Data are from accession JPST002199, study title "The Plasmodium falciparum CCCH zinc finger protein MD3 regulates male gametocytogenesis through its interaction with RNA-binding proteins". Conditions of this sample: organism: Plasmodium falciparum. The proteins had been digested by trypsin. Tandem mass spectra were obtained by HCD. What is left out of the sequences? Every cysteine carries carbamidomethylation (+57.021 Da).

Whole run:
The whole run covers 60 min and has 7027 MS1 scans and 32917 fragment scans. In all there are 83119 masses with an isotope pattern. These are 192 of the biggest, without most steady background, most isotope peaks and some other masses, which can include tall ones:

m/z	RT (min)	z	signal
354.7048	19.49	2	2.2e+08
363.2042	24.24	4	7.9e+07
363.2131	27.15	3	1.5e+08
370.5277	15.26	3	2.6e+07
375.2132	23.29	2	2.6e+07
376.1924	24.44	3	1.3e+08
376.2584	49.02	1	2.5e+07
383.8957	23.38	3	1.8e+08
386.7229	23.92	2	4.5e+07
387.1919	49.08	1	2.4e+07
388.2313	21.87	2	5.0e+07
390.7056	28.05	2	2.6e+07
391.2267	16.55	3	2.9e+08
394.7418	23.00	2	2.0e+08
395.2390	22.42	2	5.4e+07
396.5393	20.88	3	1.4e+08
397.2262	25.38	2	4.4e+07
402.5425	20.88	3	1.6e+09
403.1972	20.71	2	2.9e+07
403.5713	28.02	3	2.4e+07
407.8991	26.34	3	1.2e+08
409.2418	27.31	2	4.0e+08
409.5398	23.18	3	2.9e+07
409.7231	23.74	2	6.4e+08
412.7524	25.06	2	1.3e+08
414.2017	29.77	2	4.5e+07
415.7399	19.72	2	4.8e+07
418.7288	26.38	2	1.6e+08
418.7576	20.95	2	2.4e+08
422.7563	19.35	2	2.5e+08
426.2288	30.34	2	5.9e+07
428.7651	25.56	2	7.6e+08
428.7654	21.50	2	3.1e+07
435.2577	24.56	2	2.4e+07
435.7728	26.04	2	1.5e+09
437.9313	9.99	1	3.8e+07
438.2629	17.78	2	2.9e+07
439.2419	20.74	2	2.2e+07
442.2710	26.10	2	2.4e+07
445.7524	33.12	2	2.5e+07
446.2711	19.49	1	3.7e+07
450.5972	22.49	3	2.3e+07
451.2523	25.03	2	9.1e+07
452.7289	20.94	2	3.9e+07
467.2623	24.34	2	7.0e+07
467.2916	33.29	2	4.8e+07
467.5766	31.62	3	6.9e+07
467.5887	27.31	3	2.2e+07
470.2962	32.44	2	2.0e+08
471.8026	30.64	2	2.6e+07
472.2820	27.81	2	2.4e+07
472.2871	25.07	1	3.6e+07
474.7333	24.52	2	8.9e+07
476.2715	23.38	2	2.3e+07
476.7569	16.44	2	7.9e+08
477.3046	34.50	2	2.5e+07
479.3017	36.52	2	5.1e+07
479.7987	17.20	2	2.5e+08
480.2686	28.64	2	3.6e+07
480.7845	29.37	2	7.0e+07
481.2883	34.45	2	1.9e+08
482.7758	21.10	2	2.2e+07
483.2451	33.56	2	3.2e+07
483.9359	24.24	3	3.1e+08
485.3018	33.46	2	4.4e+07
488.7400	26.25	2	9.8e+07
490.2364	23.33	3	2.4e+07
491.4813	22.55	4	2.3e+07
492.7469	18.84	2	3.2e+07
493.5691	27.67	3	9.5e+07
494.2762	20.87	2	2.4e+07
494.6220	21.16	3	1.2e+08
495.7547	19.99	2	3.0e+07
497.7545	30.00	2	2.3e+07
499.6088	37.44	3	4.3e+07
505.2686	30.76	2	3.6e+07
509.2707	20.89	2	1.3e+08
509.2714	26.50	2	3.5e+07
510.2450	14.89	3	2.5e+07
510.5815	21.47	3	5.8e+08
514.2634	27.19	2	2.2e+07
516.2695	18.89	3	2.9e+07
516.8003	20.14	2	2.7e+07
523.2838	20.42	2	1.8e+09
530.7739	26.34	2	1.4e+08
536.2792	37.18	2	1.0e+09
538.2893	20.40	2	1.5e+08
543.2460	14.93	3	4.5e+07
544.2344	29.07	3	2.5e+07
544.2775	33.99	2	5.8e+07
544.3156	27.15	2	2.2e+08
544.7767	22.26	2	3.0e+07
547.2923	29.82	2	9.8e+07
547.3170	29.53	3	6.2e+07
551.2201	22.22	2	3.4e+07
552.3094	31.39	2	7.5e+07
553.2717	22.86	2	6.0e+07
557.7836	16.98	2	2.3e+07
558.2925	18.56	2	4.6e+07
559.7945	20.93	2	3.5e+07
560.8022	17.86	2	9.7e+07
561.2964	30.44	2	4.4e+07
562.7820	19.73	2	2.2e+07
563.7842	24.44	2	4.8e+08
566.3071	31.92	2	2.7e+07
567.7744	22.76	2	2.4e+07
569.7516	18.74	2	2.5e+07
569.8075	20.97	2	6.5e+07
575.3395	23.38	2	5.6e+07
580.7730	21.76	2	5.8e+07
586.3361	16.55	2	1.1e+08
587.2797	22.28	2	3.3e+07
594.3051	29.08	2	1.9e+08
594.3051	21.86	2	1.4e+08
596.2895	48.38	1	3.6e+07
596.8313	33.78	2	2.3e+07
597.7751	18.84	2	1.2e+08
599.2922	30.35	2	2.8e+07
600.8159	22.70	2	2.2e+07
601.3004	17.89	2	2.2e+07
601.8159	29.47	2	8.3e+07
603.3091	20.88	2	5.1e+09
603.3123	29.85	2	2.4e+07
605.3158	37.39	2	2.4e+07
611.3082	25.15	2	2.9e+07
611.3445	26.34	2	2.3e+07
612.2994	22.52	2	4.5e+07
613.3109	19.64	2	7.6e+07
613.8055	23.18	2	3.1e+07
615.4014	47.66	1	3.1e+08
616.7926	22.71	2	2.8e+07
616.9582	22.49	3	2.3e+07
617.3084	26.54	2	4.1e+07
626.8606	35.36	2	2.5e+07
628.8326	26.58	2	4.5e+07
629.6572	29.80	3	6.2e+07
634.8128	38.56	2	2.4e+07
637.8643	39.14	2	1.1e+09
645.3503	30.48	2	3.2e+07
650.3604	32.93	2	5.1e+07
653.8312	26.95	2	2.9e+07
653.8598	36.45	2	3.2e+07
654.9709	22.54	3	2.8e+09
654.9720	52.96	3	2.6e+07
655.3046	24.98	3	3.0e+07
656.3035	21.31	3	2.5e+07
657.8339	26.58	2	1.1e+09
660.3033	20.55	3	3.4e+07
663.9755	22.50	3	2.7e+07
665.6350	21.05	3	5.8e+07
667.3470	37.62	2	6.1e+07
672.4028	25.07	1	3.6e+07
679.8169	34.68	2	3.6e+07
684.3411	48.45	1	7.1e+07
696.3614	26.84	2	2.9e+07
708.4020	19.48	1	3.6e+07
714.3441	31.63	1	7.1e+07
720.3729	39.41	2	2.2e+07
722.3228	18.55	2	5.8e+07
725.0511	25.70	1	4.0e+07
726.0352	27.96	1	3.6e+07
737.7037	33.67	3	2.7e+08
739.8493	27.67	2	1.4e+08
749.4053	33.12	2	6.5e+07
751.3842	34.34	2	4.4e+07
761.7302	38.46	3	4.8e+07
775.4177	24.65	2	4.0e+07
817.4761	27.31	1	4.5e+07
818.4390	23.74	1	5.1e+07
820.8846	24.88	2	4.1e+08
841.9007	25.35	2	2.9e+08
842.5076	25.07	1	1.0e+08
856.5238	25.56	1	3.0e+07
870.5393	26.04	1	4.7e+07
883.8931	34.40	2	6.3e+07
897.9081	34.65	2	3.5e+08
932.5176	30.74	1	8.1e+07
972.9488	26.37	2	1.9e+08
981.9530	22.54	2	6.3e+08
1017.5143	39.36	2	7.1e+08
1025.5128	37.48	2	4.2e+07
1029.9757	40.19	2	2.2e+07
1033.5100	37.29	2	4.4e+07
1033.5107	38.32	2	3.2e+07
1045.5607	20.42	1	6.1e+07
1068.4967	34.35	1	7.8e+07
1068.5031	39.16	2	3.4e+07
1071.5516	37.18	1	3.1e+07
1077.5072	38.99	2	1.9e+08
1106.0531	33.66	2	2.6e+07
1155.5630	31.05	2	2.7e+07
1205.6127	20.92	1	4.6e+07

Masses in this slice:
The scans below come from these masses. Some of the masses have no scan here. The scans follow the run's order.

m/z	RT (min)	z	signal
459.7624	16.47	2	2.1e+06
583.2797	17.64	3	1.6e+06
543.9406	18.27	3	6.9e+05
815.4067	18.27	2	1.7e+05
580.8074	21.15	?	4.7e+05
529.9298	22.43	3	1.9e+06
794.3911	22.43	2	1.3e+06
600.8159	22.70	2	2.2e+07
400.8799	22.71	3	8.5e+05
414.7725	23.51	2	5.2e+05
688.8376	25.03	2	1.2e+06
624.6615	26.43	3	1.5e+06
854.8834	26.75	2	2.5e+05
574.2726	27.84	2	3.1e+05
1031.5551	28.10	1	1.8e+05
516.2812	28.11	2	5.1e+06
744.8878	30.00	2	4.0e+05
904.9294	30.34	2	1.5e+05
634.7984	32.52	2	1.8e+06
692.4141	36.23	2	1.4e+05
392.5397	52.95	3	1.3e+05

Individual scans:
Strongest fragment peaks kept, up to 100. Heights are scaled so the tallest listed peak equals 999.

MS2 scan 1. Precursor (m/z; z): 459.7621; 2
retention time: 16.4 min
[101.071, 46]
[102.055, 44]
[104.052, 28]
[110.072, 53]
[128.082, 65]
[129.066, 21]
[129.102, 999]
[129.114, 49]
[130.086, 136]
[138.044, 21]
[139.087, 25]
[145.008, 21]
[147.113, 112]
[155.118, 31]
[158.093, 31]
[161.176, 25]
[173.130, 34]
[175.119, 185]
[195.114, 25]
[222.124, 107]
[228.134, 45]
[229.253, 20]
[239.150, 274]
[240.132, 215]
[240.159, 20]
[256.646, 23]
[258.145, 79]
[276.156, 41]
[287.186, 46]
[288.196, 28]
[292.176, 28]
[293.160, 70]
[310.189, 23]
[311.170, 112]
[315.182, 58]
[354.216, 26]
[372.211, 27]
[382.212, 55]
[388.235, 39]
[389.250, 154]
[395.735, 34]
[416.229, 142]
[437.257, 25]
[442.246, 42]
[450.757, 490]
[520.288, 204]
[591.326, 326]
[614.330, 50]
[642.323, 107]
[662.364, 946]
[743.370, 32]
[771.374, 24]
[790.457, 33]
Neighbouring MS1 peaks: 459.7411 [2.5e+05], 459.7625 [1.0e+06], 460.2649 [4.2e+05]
Peptide candidates:
1. QKAAMTLR (99%)
Fragment assignments: [(662.364, "y6"), (450.757, "p-H2O 2+"), (591.326, "y5"), (239.150, "b2-H2O"), (240.132, "b2-NH3"), (520.288, "y4"), (175.119, "y1"), (389.250, "y3"), (311.170, "b3-NH3"), (382.212, "b4-NH3"), (129.114, "imm R"), (101.071, "a1"), (395.735, "y7 2+"), (790.457, "y7"), (158.093, "y1-NH3"), (104.052, "imm M"), (310.189, "b3-H2O")]

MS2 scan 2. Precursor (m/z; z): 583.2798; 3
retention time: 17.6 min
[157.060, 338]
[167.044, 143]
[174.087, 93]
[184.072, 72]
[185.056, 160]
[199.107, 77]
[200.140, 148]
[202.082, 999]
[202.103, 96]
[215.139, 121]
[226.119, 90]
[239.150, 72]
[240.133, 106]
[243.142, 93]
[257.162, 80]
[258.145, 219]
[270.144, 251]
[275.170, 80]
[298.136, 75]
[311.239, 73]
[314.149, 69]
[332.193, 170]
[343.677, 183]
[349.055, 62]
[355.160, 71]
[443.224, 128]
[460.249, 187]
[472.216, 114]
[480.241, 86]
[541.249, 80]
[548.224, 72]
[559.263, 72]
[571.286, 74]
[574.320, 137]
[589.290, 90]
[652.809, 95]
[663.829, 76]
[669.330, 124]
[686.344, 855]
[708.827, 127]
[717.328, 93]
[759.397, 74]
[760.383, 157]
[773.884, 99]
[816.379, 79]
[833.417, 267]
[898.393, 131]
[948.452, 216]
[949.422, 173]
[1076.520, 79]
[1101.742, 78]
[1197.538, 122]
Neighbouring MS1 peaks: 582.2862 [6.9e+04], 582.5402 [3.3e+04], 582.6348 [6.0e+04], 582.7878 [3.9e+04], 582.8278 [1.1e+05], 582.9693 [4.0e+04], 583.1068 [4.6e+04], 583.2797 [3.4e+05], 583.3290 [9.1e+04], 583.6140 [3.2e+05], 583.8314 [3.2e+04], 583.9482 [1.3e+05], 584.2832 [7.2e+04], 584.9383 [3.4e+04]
Peptide candidates:
1. SNIENNKDFPEQGQK (99%)
Fragment assignments: [(202.082, "b2"), (686.344, "y6"), (833.417, "y7"), (258.145, "y2-NH3"), (948.452, "y8"), (460.249, "y4"), (343.677, "y6 2+"), (332.193, "y3"), (185.056, "b2-NH3"), (898.393, "b8-NH3"), (443.224, "y4-NH3"), (708.827, "b12 2+"), (669.330, "y6-NH3"), (472.216, "internal NNKD"), (773.884, "y13 2+"), (652.809, "y11 2+"), (243.142, "internal NK"), (717.328, "y12 2+"), (174.087, "a2"), (589.290, "y5"), (257.162, "y2-H2O"), (275.170, "y2"), (816.379, "y7-NH3"), (1076.520, "y9"), (298.136, "b3-NH3"), (571.286, "y5-H2O"), (184.072, "b2-H2O"), (355.160, "internal PEQ")]

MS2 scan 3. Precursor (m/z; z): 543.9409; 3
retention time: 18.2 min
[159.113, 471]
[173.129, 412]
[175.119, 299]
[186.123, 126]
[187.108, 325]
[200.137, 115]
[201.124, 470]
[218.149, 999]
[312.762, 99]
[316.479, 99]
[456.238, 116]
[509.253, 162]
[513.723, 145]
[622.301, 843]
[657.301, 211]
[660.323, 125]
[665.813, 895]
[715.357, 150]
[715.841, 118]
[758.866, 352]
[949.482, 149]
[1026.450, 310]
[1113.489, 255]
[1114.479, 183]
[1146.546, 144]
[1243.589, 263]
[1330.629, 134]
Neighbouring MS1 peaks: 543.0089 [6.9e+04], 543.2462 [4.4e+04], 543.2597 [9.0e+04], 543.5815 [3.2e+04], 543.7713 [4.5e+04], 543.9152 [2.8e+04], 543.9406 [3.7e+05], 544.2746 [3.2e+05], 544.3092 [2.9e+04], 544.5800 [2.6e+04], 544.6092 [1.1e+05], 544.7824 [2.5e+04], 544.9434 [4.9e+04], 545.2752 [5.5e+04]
Peptide candidates:
1. ISVSPENSRPETDAK (99%)
Fragment assignments: [(218.149, "y2"), (665.813, "y12 2+"), (622.301, "y11 2+"), (159.113, "internal SV-CO"), (201.124, "b2"), (173.129, "a2"), (758.866, "y14 2+"), (187.108, "internal SV"), (1243.589, "y11"), (657.301, "y12-NH3 2+"), (509.253, "y9 2+"), (715.357, "y13 2+"), (1146.546, "y10"), (1330.629, "y12"), (660.323, "y6")]

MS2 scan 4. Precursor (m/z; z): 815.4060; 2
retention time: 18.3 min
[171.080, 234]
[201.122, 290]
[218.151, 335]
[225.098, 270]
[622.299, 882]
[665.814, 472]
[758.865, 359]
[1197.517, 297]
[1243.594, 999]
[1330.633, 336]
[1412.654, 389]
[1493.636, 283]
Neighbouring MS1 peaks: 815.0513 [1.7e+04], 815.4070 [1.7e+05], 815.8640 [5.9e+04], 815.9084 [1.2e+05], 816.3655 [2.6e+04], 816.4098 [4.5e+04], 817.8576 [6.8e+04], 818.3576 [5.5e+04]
The same neutral mass as scan 3, in a different charge state and at about the same time. Shared peaks include that scan's b2, y2, y11, y11 2+, y12, y12 2+ and y14 2+.
Peptide candidates:
1. ISVSPENSRPETDAK (90%)
Fragment assignments: [(1243.594, "y11"), (622.299, "y11 2+"), (665.814, "y12 2+"), (1412.654, "b13"), (758.865, "y14 2+"), (1330.633, "y12"), (218.151, "y2"), (201.122, "b2")]

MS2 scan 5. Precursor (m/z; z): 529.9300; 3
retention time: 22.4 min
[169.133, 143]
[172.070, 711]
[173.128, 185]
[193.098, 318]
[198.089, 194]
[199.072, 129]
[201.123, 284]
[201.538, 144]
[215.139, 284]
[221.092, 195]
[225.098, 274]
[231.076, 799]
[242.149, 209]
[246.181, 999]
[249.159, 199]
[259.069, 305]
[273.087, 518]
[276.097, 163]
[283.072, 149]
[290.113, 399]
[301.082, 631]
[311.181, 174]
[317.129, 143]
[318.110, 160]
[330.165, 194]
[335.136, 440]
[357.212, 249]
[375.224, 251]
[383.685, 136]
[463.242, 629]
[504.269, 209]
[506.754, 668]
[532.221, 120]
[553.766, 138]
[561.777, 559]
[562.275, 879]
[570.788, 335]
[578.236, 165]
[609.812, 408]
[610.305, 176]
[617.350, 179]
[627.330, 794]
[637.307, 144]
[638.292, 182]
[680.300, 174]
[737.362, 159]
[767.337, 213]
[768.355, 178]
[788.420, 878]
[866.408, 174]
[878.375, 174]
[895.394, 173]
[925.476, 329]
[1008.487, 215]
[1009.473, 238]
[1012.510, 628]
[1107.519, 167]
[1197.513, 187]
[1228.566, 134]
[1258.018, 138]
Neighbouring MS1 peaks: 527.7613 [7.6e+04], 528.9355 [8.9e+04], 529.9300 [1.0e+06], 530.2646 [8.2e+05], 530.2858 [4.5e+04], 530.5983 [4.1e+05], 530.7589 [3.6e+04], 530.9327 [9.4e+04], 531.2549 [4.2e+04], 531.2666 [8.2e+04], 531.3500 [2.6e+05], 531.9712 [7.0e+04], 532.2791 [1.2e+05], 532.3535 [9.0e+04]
Peptide candidates:
1. NGYLQSHGNLEEVK (99%)
Fragment assignments: [(246.181, "y2"), (562.275, "y10-NH3 2+"), (788.420, "y7"), (627.330, "y11 2+"), (172.070, "b2"), (506.754, "y9 2+"), (463.242, "y8 2+"), (1012.510, "y9"), (561.777, "y10-H2O 2+"), (335.136, "b3"), (570.788, "y10 2+"), (925.476, "y8"), (193.098, "internal GY-CO"), (225.098, "internal SH"), (375.224, "y3"), (357.212, "y3-H2O"), (242.149, "internal LQ"), (504.269, "y4"), (221.092, "internal GY"), (617.350, "y5"), (318.110, "b3-NH3"), (737.362, "y13 2+"), (317.129, "b3-H2O")]

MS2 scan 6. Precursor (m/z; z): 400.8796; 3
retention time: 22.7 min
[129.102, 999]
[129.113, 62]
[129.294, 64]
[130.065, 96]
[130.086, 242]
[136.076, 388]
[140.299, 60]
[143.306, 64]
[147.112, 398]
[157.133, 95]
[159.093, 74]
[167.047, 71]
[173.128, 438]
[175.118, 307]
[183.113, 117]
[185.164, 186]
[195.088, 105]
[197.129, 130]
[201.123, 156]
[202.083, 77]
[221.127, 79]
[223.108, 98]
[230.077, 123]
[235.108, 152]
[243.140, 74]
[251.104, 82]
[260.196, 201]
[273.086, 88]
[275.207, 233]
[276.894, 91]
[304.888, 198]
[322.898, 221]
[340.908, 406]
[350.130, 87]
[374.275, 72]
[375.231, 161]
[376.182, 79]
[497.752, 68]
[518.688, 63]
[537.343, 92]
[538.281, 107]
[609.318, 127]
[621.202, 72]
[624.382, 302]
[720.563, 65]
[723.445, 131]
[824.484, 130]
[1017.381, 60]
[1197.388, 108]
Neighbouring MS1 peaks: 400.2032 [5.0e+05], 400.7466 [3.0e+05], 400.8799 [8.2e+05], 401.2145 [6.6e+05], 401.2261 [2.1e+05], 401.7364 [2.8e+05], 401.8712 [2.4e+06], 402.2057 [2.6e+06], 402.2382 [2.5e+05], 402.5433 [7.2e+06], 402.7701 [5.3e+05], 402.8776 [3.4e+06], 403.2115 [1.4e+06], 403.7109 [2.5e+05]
Peptide candidates:
1. NDFTVSYVKK (99%)
Fragment assignments: [(129.102, "y1-H2O"), (147.112, "y1"), (136.076, "imm Y"), (624.382, "y5"), (130.086, "y1-NH3"), (275.207, "y2"), (723.445, "y6"), (824.484, "y7"), (230.077, "b2"), (537.343, "y4"), (202.083, "a2"), (374.275, "y3")]

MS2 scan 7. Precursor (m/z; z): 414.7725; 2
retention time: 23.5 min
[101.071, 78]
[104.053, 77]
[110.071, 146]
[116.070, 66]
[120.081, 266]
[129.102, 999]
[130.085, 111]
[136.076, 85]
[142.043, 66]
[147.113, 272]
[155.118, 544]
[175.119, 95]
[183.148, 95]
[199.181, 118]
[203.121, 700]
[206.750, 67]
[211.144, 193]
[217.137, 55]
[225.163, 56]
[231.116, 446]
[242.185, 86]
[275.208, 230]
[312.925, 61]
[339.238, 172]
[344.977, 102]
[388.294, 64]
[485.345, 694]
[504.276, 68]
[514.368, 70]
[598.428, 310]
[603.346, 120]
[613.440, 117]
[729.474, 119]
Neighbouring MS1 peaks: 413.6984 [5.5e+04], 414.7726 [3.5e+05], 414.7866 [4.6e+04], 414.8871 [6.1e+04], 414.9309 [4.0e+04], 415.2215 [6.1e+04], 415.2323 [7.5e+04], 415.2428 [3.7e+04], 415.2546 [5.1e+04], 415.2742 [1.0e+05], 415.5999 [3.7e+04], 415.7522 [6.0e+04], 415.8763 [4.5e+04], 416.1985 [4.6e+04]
Peptide candidates:
1. VMIPLKK (99%)
Fragment assignments: [(129.102, "y1-H2O"), (203.121, "a2"), (485.345, "y4"), (231.116, "b2"), (598.428, "y5"), (147.113, "y1"), (275.208, "y2"), (211.144, "internal IP"), (339.238, "internal PLK"), (729.474, "y6"), (130.085, "y1-NH3"), (183.148, "internal IP-CO"), (242.185, "internal LK"), (104.053, "imm M"), (388.294, "y3")]

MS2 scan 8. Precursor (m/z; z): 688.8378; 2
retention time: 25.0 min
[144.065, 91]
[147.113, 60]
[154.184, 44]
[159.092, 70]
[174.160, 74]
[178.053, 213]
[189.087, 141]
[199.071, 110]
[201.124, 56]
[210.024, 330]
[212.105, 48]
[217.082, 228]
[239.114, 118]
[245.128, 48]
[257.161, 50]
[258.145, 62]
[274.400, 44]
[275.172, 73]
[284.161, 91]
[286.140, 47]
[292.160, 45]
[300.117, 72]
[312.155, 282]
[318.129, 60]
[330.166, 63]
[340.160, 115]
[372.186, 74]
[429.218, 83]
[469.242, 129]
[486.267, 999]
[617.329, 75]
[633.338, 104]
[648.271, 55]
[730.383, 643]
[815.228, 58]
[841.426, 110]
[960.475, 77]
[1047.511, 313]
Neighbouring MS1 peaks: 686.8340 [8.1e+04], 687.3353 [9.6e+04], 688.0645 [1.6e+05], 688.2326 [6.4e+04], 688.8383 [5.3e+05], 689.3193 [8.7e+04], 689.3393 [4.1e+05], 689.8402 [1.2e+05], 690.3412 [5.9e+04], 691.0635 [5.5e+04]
Peptide candidates:
1. DTISTEPFPNQK (99%)
Fragment assignments: [(486.267, "y4"), (730.383, "y6"), (1047.511, "y9"), (312.155, "b3-H2O"), (217.082, "b2"), (189.087, "a2"), (469.242, "y4-NH3"), (340.160, "internal PNQ"), (199.071, "b2-H2O"), (841.426, "y7-H2O"), (633.338, "y5"), (960.475, "y8"), (372.186, "y3-NH3"), (275.172, "y2"), (300.117, "internal STE-H2O"), (330.166, "b3"), (258.145, "y2-NH3"), (318.129, "internal STE"), (147.113, "y1"), (201.124, "internal IS"), (257.161, "y2-H2O"), (245.128, "internal PF"), (212.105, "internal PN")]

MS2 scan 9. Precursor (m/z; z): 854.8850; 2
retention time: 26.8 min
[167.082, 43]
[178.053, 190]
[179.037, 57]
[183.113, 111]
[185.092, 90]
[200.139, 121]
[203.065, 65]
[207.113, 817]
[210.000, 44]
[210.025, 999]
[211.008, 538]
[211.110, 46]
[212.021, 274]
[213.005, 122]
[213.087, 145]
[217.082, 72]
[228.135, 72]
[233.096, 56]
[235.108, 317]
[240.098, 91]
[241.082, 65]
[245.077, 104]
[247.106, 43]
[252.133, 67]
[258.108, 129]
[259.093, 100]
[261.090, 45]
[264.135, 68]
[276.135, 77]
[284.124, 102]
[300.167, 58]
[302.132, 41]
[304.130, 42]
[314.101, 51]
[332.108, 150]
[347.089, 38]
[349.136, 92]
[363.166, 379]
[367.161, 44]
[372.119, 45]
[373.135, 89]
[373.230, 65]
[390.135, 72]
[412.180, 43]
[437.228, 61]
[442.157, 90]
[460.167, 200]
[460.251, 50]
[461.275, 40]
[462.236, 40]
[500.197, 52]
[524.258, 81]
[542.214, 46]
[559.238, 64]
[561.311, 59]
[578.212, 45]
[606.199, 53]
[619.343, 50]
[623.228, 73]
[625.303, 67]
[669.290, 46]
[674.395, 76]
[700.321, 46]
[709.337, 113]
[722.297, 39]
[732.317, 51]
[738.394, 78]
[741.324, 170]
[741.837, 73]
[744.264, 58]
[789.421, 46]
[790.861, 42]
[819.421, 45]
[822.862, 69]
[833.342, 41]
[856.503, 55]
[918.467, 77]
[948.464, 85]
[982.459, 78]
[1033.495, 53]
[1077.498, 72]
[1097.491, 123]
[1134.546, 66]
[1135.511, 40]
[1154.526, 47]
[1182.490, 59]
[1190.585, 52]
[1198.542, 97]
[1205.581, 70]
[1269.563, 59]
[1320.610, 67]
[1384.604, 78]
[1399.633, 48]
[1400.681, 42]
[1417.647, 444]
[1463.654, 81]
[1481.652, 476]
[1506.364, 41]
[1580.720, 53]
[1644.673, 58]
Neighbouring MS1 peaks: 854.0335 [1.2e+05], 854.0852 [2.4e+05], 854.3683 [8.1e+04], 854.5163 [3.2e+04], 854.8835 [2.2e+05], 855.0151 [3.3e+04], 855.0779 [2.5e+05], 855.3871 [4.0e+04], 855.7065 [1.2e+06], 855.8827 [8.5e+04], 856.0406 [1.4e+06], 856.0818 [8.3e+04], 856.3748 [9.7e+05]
Peptide candidates:
1. EMEELEEAEGTSNLK (90%)
Fragment assignments: [(948.464, "y9"), (390.135, "b3"), (1077.498, "y10"), (233.096, "a2"), (1190.585, "y11"), (619.343, "y6"), (261.090, "b2"), (372.119, "b3-H2O"), (819.421, "y8"), (461.275, "y4")]

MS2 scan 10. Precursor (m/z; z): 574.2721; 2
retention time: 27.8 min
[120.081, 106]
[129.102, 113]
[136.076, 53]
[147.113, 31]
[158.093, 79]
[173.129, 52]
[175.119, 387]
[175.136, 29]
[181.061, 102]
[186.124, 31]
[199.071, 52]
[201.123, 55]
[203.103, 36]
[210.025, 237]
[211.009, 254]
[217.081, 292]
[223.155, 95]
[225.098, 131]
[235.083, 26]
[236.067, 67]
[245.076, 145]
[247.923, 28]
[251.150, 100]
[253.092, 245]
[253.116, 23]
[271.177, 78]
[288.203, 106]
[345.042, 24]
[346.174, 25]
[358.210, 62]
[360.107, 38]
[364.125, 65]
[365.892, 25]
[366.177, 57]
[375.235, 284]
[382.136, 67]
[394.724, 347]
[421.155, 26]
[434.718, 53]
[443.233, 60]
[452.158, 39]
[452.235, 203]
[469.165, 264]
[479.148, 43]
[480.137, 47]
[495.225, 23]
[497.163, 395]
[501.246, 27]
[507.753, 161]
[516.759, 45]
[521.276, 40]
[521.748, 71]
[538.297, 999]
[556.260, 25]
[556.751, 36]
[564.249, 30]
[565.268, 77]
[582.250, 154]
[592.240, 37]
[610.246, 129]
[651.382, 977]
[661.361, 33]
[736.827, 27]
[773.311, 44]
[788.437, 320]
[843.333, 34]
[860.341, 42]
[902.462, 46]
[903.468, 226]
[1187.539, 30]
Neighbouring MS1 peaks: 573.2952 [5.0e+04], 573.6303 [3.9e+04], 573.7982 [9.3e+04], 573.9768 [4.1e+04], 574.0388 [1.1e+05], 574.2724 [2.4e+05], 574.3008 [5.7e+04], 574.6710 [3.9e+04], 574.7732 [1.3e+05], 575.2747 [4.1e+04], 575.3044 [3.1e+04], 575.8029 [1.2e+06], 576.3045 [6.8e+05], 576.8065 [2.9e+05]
Peptide candidates:
1. DEDHLYSIR (99%)
Fragment assignments: [(538.297, "y4"), (651.382, "y5"), (497.163, "b4"), (175.119, "y1"), (394.724, "y6 2+"), (788.437, "y6"), (217.081, "a2"), (375.235, "y3"), (469.165, "a4"), (253.092, "internal DH"), (903.468, "y7"), (452.235, "y7 2+"), (507.753, "y8-H2O 2+"), (582.250, "a5"), (245.076, "b2"), (225.098, "internal DH-CO"), (610.246, "b5"), (288.203, "y2"), (251.150, "internal HL"), (223.155, "internal HL-CO"), (158.093, "y1-NH3"), (271.177, "y2-NH3"), (565.268, "p-H2O 2+"), (382.136, "internal EDH"), (364.125, "internal EDH-H2O"), (358.210, "y3-NH3"), (443.233, "y7-H2O 2+"), (366.177, "internal DHL"), (201.123, "internal SI"), (136.076, "imm Y"), (173.129, "internal SI-CO"), (516.759, "y8 2+"), (773.311, "b6"), (479.148, "b4-H2O"), (860.341, "b7"), (521.276, "y4-NH3"), (360.107, "b3"), (592.240, "b5-H2O"), (501.246, "internal HLYS")]

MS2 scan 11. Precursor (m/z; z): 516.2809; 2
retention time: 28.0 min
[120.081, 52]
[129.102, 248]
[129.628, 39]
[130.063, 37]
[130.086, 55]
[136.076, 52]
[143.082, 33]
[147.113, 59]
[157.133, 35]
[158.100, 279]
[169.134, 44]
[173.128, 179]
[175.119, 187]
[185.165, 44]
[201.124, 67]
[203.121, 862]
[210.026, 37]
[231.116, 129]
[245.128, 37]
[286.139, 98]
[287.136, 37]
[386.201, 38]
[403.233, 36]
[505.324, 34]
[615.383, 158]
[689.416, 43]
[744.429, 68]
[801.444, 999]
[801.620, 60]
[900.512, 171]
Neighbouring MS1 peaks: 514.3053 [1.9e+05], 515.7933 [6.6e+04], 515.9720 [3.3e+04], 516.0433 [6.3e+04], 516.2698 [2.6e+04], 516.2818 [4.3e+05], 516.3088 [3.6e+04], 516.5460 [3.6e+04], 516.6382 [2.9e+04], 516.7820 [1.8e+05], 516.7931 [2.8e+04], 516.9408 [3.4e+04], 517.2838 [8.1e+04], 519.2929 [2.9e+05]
Peptide candidates:
1. MVGEVLVER (99%)
Fragment assignments: [(801.444, "y7"), (203.121, "a2"), (175.119, "y1"), (900.512, "y8"), (615.383, "y5"), (231.116, "b2"), (286.139, "internal VGE"), (744.429, "y6"), (386.201, "y3-NH3"), (287.136, "y2-NH3"), (403.233, "y3")]

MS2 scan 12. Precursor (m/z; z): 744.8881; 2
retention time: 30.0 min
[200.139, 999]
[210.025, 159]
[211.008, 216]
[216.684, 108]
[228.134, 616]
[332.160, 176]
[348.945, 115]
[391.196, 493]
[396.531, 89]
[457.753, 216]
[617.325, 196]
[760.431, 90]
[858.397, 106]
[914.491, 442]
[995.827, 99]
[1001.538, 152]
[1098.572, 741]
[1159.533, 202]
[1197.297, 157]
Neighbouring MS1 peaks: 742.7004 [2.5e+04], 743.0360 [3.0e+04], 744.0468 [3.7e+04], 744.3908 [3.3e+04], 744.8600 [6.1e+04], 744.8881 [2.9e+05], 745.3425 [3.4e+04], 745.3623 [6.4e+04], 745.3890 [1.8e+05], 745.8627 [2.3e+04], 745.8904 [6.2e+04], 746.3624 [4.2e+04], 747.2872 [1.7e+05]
Peptide candidates:
1. NLYPSPSINNIEK (90%)
Fragment assignments: [(200.139, "a2"), (1098.572, "y10"), (228.134, "b2"), (391.196, "b3"), (914.491, "y8"), (457.753, "y8 2+"), (617.325, "y5"), (1001.538, "y9")]

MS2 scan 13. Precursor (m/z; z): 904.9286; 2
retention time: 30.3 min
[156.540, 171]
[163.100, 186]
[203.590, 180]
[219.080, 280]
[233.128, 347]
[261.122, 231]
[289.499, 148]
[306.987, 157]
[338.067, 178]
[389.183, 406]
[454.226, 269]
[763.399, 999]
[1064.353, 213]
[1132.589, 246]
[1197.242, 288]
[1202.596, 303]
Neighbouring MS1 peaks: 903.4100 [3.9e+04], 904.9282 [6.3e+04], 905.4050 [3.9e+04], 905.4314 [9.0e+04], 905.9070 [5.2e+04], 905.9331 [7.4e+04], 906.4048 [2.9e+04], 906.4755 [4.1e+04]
Peptide candidates:
1. M(+15.99)APYQGPDAVPGALDYK (60%)
Fragment assignments: [(763.399, "y7"), (389.183, "internal PYQ"), (1202.596, "y12"), (219.080, "b2"), (454.226, "internal PGALD")]

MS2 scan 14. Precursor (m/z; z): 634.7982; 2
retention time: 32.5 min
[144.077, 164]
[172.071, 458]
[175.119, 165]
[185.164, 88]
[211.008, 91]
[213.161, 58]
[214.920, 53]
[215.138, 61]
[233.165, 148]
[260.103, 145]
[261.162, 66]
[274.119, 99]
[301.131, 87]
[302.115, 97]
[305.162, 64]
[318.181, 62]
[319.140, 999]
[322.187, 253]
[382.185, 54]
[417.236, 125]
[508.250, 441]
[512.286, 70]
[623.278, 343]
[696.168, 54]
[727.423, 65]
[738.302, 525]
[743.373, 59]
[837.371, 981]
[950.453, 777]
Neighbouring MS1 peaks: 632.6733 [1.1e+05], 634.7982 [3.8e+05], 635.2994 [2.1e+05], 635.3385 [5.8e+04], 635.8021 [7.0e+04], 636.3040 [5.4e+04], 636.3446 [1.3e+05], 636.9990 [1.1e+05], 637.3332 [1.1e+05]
Peptide candidates:
1. NGFIVDDGEFR (99%)
Fragment assignments: [(319.140, "b3"), (837.371, "y7"), (950.453, "y8"), (738.302, "y6"), (172.071, "b2"), (508.250, "y4"), (623.278, "y5"), (322.187, "y2"), (175.119, "y1"), (144.077, "a2"), (233.165, "internal FI-CO"), (302.115, "b3-NH3"), (185.164, "internal IV-CO"), (301.131, "b3-H2O"), (261.162, "internal FI"), (305.162, "y2-NH3"), (318.181, "internal GFI"), (213.161, "internal IV")]

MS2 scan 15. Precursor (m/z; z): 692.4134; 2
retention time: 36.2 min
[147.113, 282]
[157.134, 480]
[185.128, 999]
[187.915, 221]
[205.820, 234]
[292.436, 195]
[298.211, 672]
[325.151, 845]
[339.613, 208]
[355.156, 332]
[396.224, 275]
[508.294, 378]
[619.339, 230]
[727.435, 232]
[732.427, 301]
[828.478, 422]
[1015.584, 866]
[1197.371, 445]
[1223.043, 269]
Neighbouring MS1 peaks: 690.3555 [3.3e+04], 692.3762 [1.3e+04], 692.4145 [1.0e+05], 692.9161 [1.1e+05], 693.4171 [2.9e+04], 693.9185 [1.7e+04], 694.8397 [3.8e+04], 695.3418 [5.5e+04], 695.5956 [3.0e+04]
Peptide candidates:
1. AIIAPSVLASNISK (90%)
Fragment assignments: [(185.128, "b2"), (1015.584, "y10"), (298.211, "b3"), (157.134, "a2"), (508.294, "y10 2+"), (732.427, "y7"), (147.113, "y1"), (619.339, "y6")]

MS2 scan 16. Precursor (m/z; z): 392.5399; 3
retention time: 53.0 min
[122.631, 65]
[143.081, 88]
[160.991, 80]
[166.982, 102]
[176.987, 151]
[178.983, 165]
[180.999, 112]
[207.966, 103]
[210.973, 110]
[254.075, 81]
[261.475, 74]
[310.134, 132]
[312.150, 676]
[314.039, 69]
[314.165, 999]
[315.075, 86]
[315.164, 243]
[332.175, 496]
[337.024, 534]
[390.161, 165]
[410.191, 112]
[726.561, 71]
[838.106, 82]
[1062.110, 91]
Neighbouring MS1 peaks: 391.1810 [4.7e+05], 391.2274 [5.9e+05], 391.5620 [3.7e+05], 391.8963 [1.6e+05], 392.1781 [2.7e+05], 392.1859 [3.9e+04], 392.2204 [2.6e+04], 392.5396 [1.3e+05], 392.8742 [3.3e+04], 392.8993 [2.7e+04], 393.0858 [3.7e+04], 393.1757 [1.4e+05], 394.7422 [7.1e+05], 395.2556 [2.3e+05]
Peptide candidates: unassigned

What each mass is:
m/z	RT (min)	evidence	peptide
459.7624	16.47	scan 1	QKAAMTLR
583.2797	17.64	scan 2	SNIENNKDFPEQGQK
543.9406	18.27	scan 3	ISVSPENSRPETDAK
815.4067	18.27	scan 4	ISVSPENSRPETDAK
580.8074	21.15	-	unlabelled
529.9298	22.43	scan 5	NGYLQSHGNLEEVK
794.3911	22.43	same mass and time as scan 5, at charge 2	NGYLQSHGNLEEVK
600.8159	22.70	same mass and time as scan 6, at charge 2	NDFTVSYVKK
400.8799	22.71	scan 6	NDFTVSYVKK
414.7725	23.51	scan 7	VMIPLKK
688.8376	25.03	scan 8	DTISTEPFPNQK
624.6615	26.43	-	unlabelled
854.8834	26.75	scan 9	EMEELEEAEGTSNLK
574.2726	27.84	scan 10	DEDHLYSIR
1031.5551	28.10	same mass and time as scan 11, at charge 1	MVGEVLVER
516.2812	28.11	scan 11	MVGEVLVER
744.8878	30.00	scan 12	NLYPSPSINNIEK
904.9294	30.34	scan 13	M(+15.99)APYQGPDAVPGALDYK (uncertain)
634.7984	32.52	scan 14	NGFIVDDGEFR
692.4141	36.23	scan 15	AIIAPSVLASNISK
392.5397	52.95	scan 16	unlabelled